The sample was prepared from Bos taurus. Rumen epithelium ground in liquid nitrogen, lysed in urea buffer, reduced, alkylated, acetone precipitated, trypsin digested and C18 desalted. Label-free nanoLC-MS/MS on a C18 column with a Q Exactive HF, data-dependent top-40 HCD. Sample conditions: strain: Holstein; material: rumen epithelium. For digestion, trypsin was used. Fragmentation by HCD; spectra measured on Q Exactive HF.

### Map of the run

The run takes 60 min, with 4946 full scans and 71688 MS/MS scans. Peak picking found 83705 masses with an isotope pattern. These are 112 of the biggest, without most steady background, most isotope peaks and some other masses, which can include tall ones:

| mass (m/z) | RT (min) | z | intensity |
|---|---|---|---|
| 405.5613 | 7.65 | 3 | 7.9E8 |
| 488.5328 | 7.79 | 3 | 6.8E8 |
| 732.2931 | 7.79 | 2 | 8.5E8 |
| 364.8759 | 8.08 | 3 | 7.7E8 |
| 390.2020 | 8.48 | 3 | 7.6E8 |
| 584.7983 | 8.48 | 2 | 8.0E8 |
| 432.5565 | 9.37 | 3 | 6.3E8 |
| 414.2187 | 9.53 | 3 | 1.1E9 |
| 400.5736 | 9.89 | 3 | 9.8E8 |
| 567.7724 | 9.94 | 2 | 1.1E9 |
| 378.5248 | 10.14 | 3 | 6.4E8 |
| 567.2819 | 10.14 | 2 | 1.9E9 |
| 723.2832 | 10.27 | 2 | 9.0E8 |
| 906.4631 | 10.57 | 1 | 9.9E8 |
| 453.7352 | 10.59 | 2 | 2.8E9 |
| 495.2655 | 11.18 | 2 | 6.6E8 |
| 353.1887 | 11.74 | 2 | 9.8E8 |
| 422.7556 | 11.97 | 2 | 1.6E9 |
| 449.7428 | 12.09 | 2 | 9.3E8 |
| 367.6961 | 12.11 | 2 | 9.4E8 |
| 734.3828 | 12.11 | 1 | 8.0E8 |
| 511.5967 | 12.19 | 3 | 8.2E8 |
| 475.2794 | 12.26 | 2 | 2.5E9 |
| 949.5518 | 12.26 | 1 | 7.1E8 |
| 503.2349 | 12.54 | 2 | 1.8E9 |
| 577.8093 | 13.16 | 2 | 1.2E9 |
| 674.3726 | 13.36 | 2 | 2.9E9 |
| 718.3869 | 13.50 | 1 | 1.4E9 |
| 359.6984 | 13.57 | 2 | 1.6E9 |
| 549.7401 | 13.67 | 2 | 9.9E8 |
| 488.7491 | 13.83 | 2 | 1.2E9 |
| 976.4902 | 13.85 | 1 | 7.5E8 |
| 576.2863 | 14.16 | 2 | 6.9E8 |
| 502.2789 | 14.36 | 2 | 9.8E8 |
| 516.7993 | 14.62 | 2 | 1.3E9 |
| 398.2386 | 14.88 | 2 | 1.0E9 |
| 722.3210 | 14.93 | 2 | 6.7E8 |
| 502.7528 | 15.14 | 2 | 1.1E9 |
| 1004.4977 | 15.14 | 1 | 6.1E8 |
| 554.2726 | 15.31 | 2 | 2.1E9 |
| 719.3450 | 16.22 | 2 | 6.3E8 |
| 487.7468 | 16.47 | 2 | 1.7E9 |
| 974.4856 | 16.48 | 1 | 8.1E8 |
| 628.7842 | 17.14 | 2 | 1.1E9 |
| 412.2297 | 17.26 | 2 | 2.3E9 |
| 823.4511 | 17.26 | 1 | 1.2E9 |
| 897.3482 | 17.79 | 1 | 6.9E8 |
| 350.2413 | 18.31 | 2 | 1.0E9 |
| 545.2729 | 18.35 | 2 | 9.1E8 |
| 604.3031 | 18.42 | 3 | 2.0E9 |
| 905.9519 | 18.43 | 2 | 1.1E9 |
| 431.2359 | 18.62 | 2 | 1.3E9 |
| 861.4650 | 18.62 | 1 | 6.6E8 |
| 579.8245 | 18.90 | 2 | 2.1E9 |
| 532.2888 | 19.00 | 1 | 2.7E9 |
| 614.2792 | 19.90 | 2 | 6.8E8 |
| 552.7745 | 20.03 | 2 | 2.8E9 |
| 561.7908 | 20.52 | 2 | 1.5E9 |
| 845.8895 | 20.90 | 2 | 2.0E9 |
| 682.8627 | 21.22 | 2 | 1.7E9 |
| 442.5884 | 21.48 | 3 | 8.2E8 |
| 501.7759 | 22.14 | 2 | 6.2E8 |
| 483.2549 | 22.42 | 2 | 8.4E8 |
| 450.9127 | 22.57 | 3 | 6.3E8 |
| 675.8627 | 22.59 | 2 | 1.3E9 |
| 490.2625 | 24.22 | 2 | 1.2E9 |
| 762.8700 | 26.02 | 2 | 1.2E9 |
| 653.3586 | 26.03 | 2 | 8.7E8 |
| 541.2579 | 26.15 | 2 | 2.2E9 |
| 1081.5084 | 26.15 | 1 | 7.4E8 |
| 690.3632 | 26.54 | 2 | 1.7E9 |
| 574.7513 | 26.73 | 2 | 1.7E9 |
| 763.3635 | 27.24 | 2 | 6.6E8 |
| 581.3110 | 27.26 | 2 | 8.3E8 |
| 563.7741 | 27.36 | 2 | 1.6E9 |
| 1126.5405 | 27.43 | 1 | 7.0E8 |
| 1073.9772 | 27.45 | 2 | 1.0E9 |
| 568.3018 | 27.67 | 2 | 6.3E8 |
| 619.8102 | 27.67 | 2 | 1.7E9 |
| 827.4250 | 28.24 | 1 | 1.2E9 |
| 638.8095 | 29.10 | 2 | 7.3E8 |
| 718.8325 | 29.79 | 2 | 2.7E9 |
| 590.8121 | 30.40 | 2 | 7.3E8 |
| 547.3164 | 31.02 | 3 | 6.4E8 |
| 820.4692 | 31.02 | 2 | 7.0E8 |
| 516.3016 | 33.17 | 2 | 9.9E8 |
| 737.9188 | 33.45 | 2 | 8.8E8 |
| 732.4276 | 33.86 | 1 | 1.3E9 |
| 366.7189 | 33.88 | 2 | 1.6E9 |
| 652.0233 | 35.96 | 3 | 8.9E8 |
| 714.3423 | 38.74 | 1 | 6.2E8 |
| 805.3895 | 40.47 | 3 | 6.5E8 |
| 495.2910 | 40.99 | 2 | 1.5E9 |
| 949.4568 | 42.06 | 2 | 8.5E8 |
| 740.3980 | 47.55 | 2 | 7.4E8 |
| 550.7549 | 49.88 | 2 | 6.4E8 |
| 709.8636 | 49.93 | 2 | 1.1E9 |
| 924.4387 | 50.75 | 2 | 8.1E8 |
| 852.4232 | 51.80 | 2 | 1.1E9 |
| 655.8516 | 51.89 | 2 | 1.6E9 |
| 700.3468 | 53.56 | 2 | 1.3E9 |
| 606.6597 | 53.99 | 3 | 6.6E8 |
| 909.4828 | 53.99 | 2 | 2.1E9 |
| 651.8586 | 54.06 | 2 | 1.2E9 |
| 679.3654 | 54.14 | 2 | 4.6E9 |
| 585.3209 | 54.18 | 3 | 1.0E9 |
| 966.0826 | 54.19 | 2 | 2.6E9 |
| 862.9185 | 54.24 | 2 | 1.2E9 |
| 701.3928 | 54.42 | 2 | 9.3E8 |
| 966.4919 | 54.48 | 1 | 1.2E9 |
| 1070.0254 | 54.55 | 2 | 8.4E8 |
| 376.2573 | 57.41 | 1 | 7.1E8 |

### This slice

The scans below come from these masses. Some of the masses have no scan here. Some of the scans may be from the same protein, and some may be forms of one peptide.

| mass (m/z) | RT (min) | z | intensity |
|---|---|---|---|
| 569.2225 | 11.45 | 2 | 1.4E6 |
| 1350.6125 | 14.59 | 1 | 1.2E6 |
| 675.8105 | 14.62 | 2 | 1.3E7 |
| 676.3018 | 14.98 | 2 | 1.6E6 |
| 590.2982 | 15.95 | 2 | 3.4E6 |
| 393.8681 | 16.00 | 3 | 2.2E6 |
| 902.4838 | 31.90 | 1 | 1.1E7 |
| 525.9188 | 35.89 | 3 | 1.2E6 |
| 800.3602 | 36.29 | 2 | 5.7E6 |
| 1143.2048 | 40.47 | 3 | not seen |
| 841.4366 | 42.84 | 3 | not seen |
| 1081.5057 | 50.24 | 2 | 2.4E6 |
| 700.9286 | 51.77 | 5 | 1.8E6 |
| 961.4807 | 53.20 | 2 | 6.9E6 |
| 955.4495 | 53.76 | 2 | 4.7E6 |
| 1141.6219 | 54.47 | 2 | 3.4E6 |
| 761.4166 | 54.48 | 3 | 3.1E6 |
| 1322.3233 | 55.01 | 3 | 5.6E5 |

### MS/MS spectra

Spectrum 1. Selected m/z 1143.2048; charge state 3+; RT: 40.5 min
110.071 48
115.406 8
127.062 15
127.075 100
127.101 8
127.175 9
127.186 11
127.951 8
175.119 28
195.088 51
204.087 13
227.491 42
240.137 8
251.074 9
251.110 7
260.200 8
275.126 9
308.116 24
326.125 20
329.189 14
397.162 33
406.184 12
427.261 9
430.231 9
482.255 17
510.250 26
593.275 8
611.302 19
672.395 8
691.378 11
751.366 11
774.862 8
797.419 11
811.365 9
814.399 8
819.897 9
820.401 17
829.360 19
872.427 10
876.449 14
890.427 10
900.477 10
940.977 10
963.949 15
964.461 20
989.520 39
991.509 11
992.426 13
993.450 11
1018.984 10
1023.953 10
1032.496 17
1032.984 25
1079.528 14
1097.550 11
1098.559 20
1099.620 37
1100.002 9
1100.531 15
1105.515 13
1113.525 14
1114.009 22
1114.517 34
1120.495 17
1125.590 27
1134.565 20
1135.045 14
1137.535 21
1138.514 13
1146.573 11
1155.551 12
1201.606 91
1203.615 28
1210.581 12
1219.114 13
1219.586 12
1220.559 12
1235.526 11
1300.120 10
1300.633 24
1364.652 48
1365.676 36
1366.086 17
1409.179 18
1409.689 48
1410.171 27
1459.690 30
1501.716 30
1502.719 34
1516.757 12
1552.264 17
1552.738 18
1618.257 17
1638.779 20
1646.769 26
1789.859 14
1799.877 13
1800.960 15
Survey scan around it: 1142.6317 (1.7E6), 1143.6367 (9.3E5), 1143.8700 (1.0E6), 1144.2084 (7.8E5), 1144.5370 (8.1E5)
First choice: HGMALTSMYQNSNIQIHHYPN[+0.9840]GIVTVNC[+57.0215]AR
Confidence in the match: 90%
Next best: HGMALTSMYQNSNIQIHHYPNGIVTVN[+0.9840]C[+57.0215]AR (5%)
The doubt is over which residue is modified.
Fragment ions, taking the likeliest candidate: 1201.606 y11 | 195.088 b2 | 110.071 imm. H | 1409.689 y24^2 isotope | 1364.652 y12 | 989.520 y9 | 1114.517 b19^2 isotope | 1502.719 b27-H2O^2 | 397.162 b4 | 1459.690 y25^2 | 1501.716 y13 | 175.119 y1 | 510.250 b5 | 1300.633 y22^2 isotope | 308.116 b3-H2O | 1114.009 b19^2 | 1137.535 p-NH3^3 | 1638.779 y14 | 326.125 b3 | 611.302 b6 | 829.360 b8 | 1409.179 y24^2 | 820.401 y14^2 isotope | 1032.496 b18^2 | 1120.495 b10 | 1618.257 b29-H2O^2 | 482.255 a5 | 963.949 b17^2 | 876.449 y15^2 | 1789.859 b16 | 992.426 b9 | 1105.515 b19-NH3^2 | 406.184 y3 | 751.366 y13^2 | 1097.550 y19^2 | 1300.120 y22^2 | 1023.953 b18-NH3^2 | 811.365 b8-H2O | 275.126 int(HH) | 819.897 y14^2 | 774.862 b14^2 | 593.275 b6-H2O

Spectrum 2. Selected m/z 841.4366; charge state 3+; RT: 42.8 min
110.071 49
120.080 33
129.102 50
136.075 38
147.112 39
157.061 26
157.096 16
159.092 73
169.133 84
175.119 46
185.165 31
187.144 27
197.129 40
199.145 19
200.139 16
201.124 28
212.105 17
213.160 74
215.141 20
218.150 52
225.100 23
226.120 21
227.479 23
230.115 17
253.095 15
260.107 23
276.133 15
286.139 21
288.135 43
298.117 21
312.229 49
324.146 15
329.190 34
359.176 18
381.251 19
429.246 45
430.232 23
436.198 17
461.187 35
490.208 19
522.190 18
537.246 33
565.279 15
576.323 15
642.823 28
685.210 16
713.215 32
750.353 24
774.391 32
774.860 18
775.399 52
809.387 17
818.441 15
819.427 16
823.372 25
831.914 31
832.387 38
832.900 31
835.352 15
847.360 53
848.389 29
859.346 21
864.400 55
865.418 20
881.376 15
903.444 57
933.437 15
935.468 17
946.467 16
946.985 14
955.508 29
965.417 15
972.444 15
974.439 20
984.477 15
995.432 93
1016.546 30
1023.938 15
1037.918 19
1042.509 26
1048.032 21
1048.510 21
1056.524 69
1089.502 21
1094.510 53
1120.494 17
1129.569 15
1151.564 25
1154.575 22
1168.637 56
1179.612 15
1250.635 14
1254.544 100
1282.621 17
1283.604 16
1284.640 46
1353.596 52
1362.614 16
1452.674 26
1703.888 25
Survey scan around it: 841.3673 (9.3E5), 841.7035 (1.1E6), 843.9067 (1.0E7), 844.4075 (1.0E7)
First choice: LTPVPSSHPDLQAYLQGNTQISR
Confidence in the match: 85%
Fragment ions: 1056.524 y19^2 | 775.399 y7 | 110.071 imm. H | 175.119 y1 | 197.129 b2-H2O | 136.075 imm. Y | 1016.546 y9 | 187.144 a2 | 1703.888 y15 | 1154.575 y21^2 | 1048.032 y19-NH3^2 | 215.141 b2 | 819.427 b8 | 1179.612 y10 | 1250.635 y11

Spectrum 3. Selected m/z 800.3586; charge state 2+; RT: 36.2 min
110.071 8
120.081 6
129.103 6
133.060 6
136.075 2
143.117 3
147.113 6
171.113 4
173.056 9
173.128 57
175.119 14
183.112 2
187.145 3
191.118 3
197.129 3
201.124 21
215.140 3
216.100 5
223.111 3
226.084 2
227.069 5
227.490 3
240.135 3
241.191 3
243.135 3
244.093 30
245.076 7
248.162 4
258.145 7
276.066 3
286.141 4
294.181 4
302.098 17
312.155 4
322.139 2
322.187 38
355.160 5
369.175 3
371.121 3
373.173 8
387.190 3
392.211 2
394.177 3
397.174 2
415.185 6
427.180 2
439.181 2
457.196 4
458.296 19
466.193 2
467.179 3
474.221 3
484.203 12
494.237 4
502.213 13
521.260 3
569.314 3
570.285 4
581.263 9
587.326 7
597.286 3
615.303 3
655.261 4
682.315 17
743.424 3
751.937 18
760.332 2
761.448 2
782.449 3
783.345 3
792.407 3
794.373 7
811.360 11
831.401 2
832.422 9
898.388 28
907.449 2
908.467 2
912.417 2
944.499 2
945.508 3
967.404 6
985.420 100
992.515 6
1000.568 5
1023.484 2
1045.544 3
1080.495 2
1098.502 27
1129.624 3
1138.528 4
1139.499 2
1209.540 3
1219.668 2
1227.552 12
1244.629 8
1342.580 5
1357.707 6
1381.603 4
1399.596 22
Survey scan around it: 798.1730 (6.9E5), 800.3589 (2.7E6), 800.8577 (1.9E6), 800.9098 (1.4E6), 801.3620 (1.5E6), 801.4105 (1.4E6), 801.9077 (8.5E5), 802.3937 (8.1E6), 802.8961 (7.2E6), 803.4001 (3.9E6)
First choice: SLGDEISSETSGDFR
Confidence in the match: 99%
Fragment ions: 985.420 y9 | 173.128 a2 | 322.187 y2 | 898.388 y8 | 1098.502 y10 | 1399.596 y13 | 201.124 b2 | 682.315 y6 | 302.098 int(GDE) | 175.119 y1 | 502.213 b5 | 484.203 b5-H2O | 1227.552 y11 | 811.360 y7 | 581.263 y5 | 173.056 int(GD) | 373.173 b4 | 245.076 int(DE) | 258.145 b3 | 120.081 imm. F | 967.404 y9-H2O | 415.185 int(LGDE) | 1342.580 y12 | 227.069 int(DE-H2O) | 355.160 b4-H2O | 494.237 y4 | 286.141 int(LGD) | 171.113 int(LG) | 1381.603 y13-H2O | 143.117 int(LG-CO) | 215.140 int(EI-CO) | 615.303 b6 | 1209.540 y11-H2O | 474.221 a5 | 240.135 b3-H2O | 597.286 b6-H2O | 243.135 int(EI) | 183.112 b2-H2O | 1080.495 y10-H2O | 397.174 y7-H2O^2

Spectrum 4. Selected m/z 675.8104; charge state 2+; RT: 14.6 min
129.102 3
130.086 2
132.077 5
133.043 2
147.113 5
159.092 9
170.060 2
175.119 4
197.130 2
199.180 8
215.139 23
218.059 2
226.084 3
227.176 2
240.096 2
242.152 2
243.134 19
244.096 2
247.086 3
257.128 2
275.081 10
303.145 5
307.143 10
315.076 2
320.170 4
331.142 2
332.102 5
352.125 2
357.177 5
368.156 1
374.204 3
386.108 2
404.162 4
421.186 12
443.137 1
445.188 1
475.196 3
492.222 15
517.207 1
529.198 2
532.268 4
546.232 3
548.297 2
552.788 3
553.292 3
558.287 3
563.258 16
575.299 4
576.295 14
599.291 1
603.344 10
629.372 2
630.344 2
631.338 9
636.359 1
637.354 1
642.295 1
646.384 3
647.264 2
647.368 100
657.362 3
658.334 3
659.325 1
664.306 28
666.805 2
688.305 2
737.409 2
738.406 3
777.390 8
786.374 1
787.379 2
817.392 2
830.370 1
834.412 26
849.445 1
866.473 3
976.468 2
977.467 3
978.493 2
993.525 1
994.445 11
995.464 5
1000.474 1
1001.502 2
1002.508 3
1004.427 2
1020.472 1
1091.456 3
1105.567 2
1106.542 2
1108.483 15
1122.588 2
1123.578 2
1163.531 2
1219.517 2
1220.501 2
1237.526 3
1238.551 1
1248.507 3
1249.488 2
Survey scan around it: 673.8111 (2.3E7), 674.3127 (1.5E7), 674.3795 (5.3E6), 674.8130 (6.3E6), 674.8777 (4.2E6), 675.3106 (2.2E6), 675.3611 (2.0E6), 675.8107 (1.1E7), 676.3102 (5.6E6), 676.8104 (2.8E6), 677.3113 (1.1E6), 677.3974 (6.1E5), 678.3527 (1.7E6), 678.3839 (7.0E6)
First choice: LENC[+57.0215]GLTAANC[+57.0215]K
Confidence in the match: 99%
Fragment ions: 664.306 y6 | 834.412 y8 | 215.139 a2 | 243.134 b2 | 563.258 y5 | 492.222 y4 | 1108.483 y10 | 421.186 y3 | 994.445 y9 | 307.143 y2 | 275.081 int(NC[+57.0215]) | 777.390 y7 | 147.113 y1 | 357.177 b3 | 332.102 int(NC[+57.0215]G) | 404.162 y3-NH3 | 129.102 y1-H2O | 1091.456 y10-NH3 | 546.232 y5-NH3 | 1237.526 y11 | 247.086 int(NC[+57.0215]-CO) | 475.196 y4-NH3 | 1220.501 y11-NH3 | 331.142 int(C[+57.0215]GL) | 666.805 p-H2O^2 | 133.043 imm. C(cam) | 218.059 int(C[+57.0215]G) | 817.392 y8-NH3 | 130.086 y1-NH3 | 1219.517 y11-H2O | 445.188 int(NC[+57.0215]GL) | 517.207 b4

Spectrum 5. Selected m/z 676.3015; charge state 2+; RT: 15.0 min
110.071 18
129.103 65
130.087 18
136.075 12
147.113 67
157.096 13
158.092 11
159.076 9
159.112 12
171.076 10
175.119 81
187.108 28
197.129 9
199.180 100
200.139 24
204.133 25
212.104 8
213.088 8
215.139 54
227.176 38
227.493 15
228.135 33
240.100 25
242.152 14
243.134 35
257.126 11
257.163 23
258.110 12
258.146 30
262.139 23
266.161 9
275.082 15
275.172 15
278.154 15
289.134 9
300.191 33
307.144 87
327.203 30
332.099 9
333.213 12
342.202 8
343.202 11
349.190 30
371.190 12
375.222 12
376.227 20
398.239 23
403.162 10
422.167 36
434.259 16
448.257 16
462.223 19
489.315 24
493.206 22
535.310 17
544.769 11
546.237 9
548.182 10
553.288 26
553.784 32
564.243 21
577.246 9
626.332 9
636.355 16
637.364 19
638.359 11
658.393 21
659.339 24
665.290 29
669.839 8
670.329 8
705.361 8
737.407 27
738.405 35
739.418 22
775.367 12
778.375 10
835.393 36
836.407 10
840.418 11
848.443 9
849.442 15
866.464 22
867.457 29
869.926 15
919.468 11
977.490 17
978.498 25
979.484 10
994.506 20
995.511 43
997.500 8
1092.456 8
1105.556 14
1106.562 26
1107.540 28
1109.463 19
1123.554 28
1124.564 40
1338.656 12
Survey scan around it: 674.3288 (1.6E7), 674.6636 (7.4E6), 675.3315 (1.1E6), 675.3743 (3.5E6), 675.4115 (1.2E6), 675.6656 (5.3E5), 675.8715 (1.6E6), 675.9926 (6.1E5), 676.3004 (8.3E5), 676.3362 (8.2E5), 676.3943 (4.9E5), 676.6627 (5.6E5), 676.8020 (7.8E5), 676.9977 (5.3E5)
Relative to scan 4, the neutral mass is about 0.98 Da heavier. Shared peaks include scan 4's b2, y1 and y2. Shifted by that mass: scan 4's y3 to 422.167, y4 to 493.206, y5 to 564.243, y6 to 665.290, y7 to 778.375.
First choice: LENC[+57.0215]GLTAAN[+0.9840]C[+57.0215]K
Confidence in the match: 99%
Fragment ions: 307.144 y2 | 147.113 y1 | 129.103 y1-H2O | 215.139 a2 | 835.393 y8 | 422.167 y3 | 243.134 b2 | 665.290 y6 | 493.206 y4 | 564.243 y5 | 1109.463 y10 | 130.087 y1-NH3 | 258.110 int(AAN[+0.9840]) | 778.375 y7 | 332.099 int(NC[+57.0215]G) | 289.134 y2-H2O | 546.237 y10-H2O^2 | 1092.456 y10-NH3

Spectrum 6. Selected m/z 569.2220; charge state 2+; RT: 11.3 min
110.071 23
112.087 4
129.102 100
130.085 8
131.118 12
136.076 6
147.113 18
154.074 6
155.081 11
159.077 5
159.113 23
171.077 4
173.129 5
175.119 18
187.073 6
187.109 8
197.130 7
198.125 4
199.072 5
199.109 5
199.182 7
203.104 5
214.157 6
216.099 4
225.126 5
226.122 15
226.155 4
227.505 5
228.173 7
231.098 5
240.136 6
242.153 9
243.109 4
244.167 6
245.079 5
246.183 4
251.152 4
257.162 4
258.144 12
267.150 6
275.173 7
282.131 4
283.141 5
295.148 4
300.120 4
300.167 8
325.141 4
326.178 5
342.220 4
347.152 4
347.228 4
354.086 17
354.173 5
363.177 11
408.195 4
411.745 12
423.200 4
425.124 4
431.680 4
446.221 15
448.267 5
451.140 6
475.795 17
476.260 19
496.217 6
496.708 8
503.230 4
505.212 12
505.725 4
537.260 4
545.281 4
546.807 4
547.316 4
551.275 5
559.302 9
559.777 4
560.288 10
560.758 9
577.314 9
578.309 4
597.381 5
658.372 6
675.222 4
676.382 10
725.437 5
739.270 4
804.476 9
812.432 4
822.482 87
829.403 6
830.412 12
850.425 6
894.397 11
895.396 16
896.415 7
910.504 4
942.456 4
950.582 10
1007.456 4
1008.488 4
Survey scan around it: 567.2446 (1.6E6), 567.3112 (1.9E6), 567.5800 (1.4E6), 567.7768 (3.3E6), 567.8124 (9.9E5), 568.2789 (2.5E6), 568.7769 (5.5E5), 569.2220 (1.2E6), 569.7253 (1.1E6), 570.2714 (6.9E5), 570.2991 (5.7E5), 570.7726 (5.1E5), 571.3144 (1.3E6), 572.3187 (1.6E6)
First choice: no confident match

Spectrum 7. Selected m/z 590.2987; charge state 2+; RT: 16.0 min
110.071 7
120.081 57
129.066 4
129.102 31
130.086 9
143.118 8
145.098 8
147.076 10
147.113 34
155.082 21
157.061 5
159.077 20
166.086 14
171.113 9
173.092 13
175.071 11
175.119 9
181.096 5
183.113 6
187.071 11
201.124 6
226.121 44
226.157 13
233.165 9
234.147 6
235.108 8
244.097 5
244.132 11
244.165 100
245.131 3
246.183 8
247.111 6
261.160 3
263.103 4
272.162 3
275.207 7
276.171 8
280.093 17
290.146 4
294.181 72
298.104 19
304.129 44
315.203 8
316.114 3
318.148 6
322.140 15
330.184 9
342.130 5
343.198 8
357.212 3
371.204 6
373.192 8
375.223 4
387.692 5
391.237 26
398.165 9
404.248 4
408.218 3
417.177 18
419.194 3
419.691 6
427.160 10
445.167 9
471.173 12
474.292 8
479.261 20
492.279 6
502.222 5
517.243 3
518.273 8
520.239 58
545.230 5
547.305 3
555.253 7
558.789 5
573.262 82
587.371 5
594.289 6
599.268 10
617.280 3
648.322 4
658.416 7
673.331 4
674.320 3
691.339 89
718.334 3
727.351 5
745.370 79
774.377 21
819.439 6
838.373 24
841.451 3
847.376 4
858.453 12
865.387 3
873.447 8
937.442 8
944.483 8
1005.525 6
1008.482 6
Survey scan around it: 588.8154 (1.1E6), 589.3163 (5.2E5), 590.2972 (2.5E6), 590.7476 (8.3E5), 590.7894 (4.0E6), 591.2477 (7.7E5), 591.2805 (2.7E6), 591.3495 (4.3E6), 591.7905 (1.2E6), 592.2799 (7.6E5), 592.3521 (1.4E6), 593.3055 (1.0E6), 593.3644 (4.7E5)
First choice: SSFLPEDEKK
Confidence in the match: 99%
Fragment ions: 745.370 y6 | 120.081 imm. F | 304.129 b3-H2O | 147.113 y1 | 129.102 y1-H2O | 322.140 b3 | 858.453 y7 | 471.173 int(PEDE) | 175.071 b2 | 599.268 int(PEDEK) | 147.076 a2 | 130.086 y1-NH3 | 373.192 y6^2 | 275.207 y2 | 1005.525 y8 | 342.130 int(PED) | 157.061 b2-H2O | 727.351 y6-H2O | 404.248 y3 | 648.322 y5 | 517.243 b9^2

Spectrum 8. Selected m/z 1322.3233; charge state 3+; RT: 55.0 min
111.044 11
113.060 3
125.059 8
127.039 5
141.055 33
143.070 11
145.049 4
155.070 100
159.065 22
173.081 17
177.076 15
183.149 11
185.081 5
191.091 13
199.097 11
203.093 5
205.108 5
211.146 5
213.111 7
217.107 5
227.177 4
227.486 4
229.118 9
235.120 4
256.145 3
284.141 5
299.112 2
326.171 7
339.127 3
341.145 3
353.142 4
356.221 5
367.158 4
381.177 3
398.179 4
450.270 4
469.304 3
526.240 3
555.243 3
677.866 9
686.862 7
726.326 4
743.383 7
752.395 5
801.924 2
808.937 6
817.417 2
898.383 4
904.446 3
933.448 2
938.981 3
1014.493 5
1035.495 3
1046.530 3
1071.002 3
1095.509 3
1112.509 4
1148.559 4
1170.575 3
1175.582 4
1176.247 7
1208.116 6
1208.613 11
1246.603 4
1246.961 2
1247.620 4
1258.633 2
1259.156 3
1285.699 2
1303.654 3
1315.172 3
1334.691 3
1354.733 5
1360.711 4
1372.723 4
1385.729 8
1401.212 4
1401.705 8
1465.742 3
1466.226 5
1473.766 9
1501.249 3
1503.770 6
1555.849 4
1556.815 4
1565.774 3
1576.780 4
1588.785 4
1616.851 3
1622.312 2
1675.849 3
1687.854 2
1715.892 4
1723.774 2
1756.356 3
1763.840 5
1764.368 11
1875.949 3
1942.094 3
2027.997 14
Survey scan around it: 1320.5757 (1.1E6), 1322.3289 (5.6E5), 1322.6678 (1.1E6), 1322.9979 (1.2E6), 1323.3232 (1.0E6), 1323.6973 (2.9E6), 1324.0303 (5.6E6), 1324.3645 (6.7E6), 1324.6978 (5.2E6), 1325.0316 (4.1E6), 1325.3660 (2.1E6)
First choice: VEPIPWNQAEGDLTPDEVVSLVNQGLQEGERDFGVK
Confidence in the match: 90%
Fragment ions: 1208.613 y22^2 isotope | 229.118 b2 | 1401.705 y26^2 isotope | 326.171 b3 | 1208.116 y22^2 | 1763.840 y32^2 | 450.270 y4 | 1576.780 y14 | 1401.212 y26^2 | 1501.249 y28^2 | 1875.949 y17 | 1465.742 y27^2 | 1315.172 y24^2 | 1334.691 y12 | 1675.849 y15 | 1258.633 y23^2 | 1622.312 y30^2

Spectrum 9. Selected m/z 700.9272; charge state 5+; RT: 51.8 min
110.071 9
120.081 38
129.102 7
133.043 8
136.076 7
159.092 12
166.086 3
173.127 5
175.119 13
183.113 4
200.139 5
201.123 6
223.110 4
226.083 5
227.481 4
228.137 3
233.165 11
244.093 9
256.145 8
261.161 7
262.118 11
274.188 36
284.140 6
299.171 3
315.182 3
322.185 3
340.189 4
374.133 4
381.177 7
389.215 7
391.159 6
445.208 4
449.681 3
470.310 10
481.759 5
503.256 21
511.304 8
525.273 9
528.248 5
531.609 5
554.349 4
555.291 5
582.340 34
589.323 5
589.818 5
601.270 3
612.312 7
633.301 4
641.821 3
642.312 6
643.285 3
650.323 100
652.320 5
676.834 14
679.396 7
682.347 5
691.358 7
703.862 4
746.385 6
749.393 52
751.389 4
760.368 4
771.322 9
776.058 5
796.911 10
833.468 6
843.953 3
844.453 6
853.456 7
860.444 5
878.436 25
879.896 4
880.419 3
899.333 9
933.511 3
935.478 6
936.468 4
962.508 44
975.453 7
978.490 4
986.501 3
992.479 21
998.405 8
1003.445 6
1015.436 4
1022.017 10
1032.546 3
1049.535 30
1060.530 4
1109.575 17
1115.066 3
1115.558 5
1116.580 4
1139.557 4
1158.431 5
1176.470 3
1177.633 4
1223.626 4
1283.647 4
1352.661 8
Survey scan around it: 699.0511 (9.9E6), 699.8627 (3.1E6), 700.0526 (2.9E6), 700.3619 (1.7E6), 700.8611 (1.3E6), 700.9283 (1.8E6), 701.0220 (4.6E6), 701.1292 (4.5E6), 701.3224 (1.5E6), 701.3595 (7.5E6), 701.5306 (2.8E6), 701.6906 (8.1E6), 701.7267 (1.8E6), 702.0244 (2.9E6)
First choice: QENMHFEVC[+57.0215]PWSSYLTGAWKPDTEHPVVR
Confidence in the match: 99%
Fragment ions: 120.081 imm. F | 274.188 y2 | 1049.535 y9 | 175.119 y1 | 159.092 imm. W | 796.911 y14^2 | 470.310 y4 | 1022.017 y18^2 | 899.333 b7-NH3 | 525.273 y9^2 | 110.071 imm. H | 133.043 imm. C(cam) | 998.405 b8-NH3 | 136.076 imm. Y | 853.456 y15^2 | 746.385 y13^2 | 844.453 y15-H2O^2 | 1158.431 b9-NH3 | 1115.558 y19^2 isotope | 776.058 y20^3 | 531.609 y14^3 | 589.323 y10^2 | 1177.633 y10 | 1015.436 b8 | 978.490 y17^2 | 449.681 b7-H2O^2 | 1115.066 y19^2

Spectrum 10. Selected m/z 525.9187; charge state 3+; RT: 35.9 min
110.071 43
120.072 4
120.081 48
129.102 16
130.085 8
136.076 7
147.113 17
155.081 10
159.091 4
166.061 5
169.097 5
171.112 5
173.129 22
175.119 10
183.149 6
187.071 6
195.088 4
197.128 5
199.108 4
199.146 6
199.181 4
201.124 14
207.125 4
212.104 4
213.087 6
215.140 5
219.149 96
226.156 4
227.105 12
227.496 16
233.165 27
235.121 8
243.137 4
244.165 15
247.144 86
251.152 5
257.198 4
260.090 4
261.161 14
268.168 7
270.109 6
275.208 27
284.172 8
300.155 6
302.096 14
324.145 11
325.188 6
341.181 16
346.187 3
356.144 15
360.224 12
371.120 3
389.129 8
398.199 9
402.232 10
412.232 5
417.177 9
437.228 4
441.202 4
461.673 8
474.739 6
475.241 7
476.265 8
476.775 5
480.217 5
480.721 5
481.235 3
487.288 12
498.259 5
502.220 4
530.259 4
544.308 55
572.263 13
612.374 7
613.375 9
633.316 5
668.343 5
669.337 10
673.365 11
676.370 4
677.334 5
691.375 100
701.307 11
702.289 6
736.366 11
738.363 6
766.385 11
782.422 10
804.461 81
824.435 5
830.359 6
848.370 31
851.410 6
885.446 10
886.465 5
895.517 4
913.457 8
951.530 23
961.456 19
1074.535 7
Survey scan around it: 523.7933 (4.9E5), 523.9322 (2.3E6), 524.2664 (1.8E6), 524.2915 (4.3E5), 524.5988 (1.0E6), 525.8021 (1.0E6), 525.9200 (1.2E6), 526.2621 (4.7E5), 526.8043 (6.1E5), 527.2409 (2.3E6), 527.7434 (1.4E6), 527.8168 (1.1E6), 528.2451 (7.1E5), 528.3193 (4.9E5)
First choice: LSDGELLFEC[+57.0215]AGHK
Confidence in the match: 99%
Fragment ions: 120.081 imm. F | 110.071 imm. H | 848.370 y7 | 173.129 a2 | 961.456 y8 | 147.113 y1 | 129.102 y1-H2O | 201.124 b2 | 572.263 y5 | 701.307 y6 | 284.172 y2 | 130.085 y1-NH3 | 1074.535 y9 | 830.359 y7-H2O | 412.232 y4 | 502.220 b5 | 481.235 y8^2

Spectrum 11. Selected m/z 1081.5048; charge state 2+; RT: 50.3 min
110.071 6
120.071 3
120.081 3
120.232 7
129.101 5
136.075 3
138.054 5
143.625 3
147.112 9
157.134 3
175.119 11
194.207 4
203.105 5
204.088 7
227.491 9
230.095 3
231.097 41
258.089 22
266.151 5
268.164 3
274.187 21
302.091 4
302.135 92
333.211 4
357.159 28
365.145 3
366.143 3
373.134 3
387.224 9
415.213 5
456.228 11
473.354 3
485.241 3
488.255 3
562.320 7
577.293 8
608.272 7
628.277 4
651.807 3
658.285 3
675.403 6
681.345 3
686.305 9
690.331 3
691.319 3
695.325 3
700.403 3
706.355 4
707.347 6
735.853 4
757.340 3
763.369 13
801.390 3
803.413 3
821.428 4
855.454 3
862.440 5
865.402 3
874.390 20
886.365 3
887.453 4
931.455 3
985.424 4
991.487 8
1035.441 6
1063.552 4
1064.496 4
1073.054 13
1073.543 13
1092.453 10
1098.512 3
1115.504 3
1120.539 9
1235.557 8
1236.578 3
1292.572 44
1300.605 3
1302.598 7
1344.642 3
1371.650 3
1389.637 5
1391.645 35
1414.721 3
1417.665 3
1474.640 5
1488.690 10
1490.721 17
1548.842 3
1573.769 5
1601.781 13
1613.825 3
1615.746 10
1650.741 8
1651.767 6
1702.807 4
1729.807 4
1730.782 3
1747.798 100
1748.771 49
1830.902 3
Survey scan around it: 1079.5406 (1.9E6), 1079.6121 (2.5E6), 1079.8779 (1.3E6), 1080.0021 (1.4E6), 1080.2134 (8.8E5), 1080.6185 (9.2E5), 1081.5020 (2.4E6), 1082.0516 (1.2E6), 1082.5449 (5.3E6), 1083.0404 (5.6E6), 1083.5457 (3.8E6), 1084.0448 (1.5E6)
First choice: TEAIPC[+57.0215]VVGDEEVWTSDVR
Confidence in the match: 99%
Fragment ions: 1747.798 y15 | 302.135 b3 | 1292.572 y11 | 231.097 b2 | 1391.645 y12 | 357.159 int(PC[+57.0215]V) | 258.089 int(PC[+57.0215]) | 274.187 y2 | 874.390 y15^2 | 1490.721 y13 | 763.369 y6 | 456.228 int(PC[+57.0215]VV) | 175.119 y1 | 387.224 a4 | 1120.539 y9 | 1235.557 y10 | 577.293 y5 | 1650.741 y14 | 991.487 y8 | 203.105 a2 | 862.440 y7 | 415.213 b4 | 628.277 int(PC[+57.0215]VVGD) | 1729.807 y15-H2O | 230.095 int(PC[+57.0215]-CO) | 1730.782 y15-NH3 | 865.402 y15-H2O^2
Another precursor seems to contribute: REEEEFNTGPLSVLTQSVK (2+, m/z 1082.04): 147.112 y1 | 333.211 y3 | 562.320 y5 | 675.403 y6 | 1035.441 b8 | 1092.453 b9 | 1302.598 b11 | 1488.690 b13 | 1601.781 b14

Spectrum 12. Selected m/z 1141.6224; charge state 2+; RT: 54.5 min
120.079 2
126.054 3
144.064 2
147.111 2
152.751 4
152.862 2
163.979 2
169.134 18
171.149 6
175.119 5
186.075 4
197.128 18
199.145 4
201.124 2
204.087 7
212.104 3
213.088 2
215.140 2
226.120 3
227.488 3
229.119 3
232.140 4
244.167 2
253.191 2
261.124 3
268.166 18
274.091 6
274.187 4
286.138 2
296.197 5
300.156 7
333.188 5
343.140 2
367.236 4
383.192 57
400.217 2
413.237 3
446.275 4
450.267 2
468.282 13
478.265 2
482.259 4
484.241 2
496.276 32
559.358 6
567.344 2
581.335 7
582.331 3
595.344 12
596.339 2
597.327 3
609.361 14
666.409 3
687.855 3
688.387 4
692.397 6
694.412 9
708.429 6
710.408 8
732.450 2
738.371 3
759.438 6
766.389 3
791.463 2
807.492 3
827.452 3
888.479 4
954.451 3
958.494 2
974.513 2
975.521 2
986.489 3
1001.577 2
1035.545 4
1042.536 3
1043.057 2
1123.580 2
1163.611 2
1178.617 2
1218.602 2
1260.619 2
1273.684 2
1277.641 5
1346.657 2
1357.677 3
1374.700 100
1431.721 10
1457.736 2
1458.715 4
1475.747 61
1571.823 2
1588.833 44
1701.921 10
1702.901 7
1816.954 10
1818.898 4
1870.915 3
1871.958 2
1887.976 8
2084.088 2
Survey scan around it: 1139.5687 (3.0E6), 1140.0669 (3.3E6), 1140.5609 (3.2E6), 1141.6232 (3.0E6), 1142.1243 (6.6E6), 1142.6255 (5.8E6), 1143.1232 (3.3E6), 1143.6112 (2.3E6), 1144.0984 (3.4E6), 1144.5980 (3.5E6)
First choice: VVPVADIITPNQFEAELLTGR
Confidence in the match: 99%
Fragment ions: 1374.700 y12 | 1475.747 y13 | 383.192 int(PVAD) | 1588.833 y14 | 496.276 int(PVADI) | 169.134 int(VP-CO) | 197.128 int(VP) | 268.166 int(PVA) | 609.361 int(PVADII) | 1816.954 y16 | 1701.921 y15 | 694.412 b7 | 1887.976 y17 | 581.335 b6 | 300.156 int(ADI) | 759.438 y7 | 559.358 y5 | 171.149 a2 | 175.119 y1 | 296.197 b3 | 333.188 y3 | 1277.641 y11 | 1035.545 y9 | 446.275 y4 | 367.236 int(VPVA) | 199.145 b2 | 1458.715 y13-NH3 | 232.140 y2 | 688.387 y6 | 888.479 y8 | 1357.677 y12-NH3 | 229.119 int(DI) | 738.371 y13^2 | 687.855 y12^2 | 413.237 int(ADII) | 1042.536 y19^2 | 807.492 b8 | 212.104 int(PN) | 2084.088 y19 | 215.140 int(IT) | 1571.823 y14-NH3 | 1163.611 y10 | 286.138 int(VAD) | 1457.736 y13-H2O | 201.124 int(DI-CO) | 1260.619 y11-NH3 | 120.079 imm. F

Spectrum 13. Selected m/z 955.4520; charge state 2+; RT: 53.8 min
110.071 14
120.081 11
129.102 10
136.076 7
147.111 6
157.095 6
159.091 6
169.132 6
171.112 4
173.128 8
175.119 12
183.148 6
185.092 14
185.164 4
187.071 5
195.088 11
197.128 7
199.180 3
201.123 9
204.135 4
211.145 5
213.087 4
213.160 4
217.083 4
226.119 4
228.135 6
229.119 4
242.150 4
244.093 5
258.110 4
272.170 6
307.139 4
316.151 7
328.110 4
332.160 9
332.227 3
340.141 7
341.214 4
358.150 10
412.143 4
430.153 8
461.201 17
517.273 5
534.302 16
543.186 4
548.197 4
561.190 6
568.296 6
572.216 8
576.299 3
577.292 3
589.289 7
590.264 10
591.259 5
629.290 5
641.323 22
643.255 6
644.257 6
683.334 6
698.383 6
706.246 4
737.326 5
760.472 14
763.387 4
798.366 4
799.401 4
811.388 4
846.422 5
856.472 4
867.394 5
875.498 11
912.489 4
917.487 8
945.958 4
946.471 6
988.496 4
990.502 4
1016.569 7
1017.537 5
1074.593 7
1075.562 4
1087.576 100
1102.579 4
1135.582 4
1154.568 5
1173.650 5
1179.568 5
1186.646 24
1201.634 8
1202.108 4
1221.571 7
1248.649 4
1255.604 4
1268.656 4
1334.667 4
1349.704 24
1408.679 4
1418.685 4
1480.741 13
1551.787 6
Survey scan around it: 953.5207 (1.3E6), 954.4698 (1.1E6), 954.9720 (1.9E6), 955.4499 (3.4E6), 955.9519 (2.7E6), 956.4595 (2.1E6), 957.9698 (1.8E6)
First choice: DGEGAMYVPDDLLPVYR
Confidence in the match: 99%
Fragment ions: 1087.576 y9 | 1349.704 y11 | 1186.646 y10 | 534.302 y4 | 760.472 y6 | 1480.741 y12 | 175.119 y1 | 875.498 y7 | 430.153 b5 | 136.076 imm. Y | 561.190 b6 | 1551.787 y13 | 244.093 int(GEG) | 517.273 y4-NH3 | 706.246 b7-H2O | 412.143 b5-H2O | 328.110 int(PDD) | 543.186 b6-H2O | 258.110 int(EGA)

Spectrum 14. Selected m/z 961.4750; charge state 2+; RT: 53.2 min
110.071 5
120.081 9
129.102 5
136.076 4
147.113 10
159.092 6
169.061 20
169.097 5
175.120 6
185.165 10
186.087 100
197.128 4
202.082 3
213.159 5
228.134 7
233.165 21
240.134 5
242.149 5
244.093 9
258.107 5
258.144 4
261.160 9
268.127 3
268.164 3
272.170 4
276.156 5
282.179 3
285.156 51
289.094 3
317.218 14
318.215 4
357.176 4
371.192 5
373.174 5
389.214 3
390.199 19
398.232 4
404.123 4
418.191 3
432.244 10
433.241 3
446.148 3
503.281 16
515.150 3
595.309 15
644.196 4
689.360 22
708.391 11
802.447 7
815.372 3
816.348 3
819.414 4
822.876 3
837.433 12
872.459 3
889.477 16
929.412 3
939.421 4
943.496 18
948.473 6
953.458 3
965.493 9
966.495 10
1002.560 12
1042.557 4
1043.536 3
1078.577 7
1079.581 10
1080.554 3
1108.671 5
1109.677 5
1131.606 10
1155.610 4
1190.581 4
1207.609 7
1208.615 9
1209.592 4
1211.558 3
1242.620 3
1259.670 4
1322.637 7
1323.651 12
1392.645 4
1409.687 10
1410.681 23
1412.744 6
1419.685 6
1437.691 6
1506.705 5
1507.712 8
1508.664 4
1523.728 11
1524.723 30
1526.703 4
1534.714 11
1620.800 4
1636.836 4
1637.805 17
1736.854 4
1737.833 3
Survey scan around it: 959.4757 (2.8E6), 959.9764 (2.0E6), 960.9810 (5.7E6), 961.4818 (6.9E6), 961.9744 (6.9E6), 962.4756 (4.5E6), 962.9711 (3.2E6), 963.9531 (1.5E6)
First choice: GQVLN[+0.9840]SDELQELYDGLK
Confidence in the match: 95%
Fragment ions: 186.087 b2 | 285.156 b3 | 1524.723 y13 | 169.061 b2-NH3 | 1637.805 y14 | 595.309 y5 | 317.218 y3 | 837.433 y7 | 708.391 y6 | 1409.687 y12 | 147.113 y1 | 966.495 y8 isotope | 432.244 y4 | 185.165 int(VL-CO) | 965.493 y8 | 1208.615 y10 isotope | 1507.712 y13-H2O isotope | 1322.637 y11 | 1078.577 y9 | 228.134 int(QV) | 1207.609 y10 | 948.473 y8-NH3 | 371.192 int(ELQ) | 213.159 int(VL) | 1506.705 y13-H2O | 258.107 int(QE) | 129.102 y1-H2O | 242.149 int(LQ) | 136.076 imm. Y | 1190.581 y10-NH3 | 1392.645 y12-NH3 | 1736.854 y15 | 268.127 b3-NH3

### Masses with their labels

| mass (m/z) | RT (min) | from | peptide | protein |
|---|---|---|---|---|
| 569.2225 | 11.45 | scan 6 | unlabelled | - |
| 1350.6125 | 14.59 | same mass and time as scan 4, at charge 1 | LENC[+57.0215]GLTAANC[+57.0215]K | RNH1 |
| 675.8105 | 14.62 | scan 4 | LENC[+57.0215]GLTAANC[+57.0215]K | RNH1 |
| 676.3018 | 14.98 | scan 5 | LENC[+57.0215]GLTAAN[+0.9840]C[+57.0215]K | RNH1 |
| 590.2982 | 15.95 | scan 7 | SSFLPEDEKK | ADA |
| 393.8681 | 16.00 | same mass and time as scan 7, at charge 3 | SSFLPEDEKK | ADA |
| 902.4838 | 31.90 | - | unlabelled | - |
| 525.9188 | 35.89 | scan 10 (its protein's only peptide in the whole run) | LSDGELLFEC[+57.0215]AGHK | AAMP (rests on one peptide) |
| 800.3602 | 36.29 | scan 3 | SLGDEISSETSGDFR | ANXA3 |
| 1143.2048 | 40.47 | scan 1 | HGMALTSMYQNSNIQIHHYPN[+0.9840]GIVTVNC[+57.0215]AR (site uncertain) | TGFBI |
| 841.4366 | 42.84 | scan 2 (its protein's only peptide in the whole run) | LTPVPSSHPDLQAYLQGNTQISR | PRUNE1 (rests on one peptide) |
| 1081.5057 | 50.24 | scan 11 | TEAIPC[+57.0215]VVGDEEVWTSDVR | ALDH4A1 |
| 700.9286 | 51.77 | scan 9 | QENMHFEVC[+57.0215]PWSSYLTGAWKPDTEHPVVR | ADA |
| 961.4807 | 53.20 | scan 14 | GQVLN[+0.9840]SDELQELYDGLK | PDXK |
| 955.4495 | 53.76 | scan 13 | DGEGAMYVPDDLLPVYR | PDXK |
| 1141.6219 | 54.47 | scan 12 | VVPVADIITPNQFEAELLTGR | PDXK |
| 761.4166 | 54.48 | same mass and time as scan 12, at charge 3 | VVPVADIITPNQFEAELLTGR | PDXK |
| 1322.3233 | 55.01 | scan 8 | VEPIPWNQAEGDLTPDEVVSLVNQGLQEGERDFGVK | ADA |

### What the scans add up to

- Scans 7, 8 and 9: 3 peptides of Adenosine deaminase (ADA, P56658). These scans cover residues 112-147, 254-282 and 332-341 of its 363 residues.
- Scans 12, 13 and 14: 3 peptides of Pyridoxal kinase (PDXK, Q0II59). These scans cover residues 54-70, 121-137 and 140-160 of its 312 residues.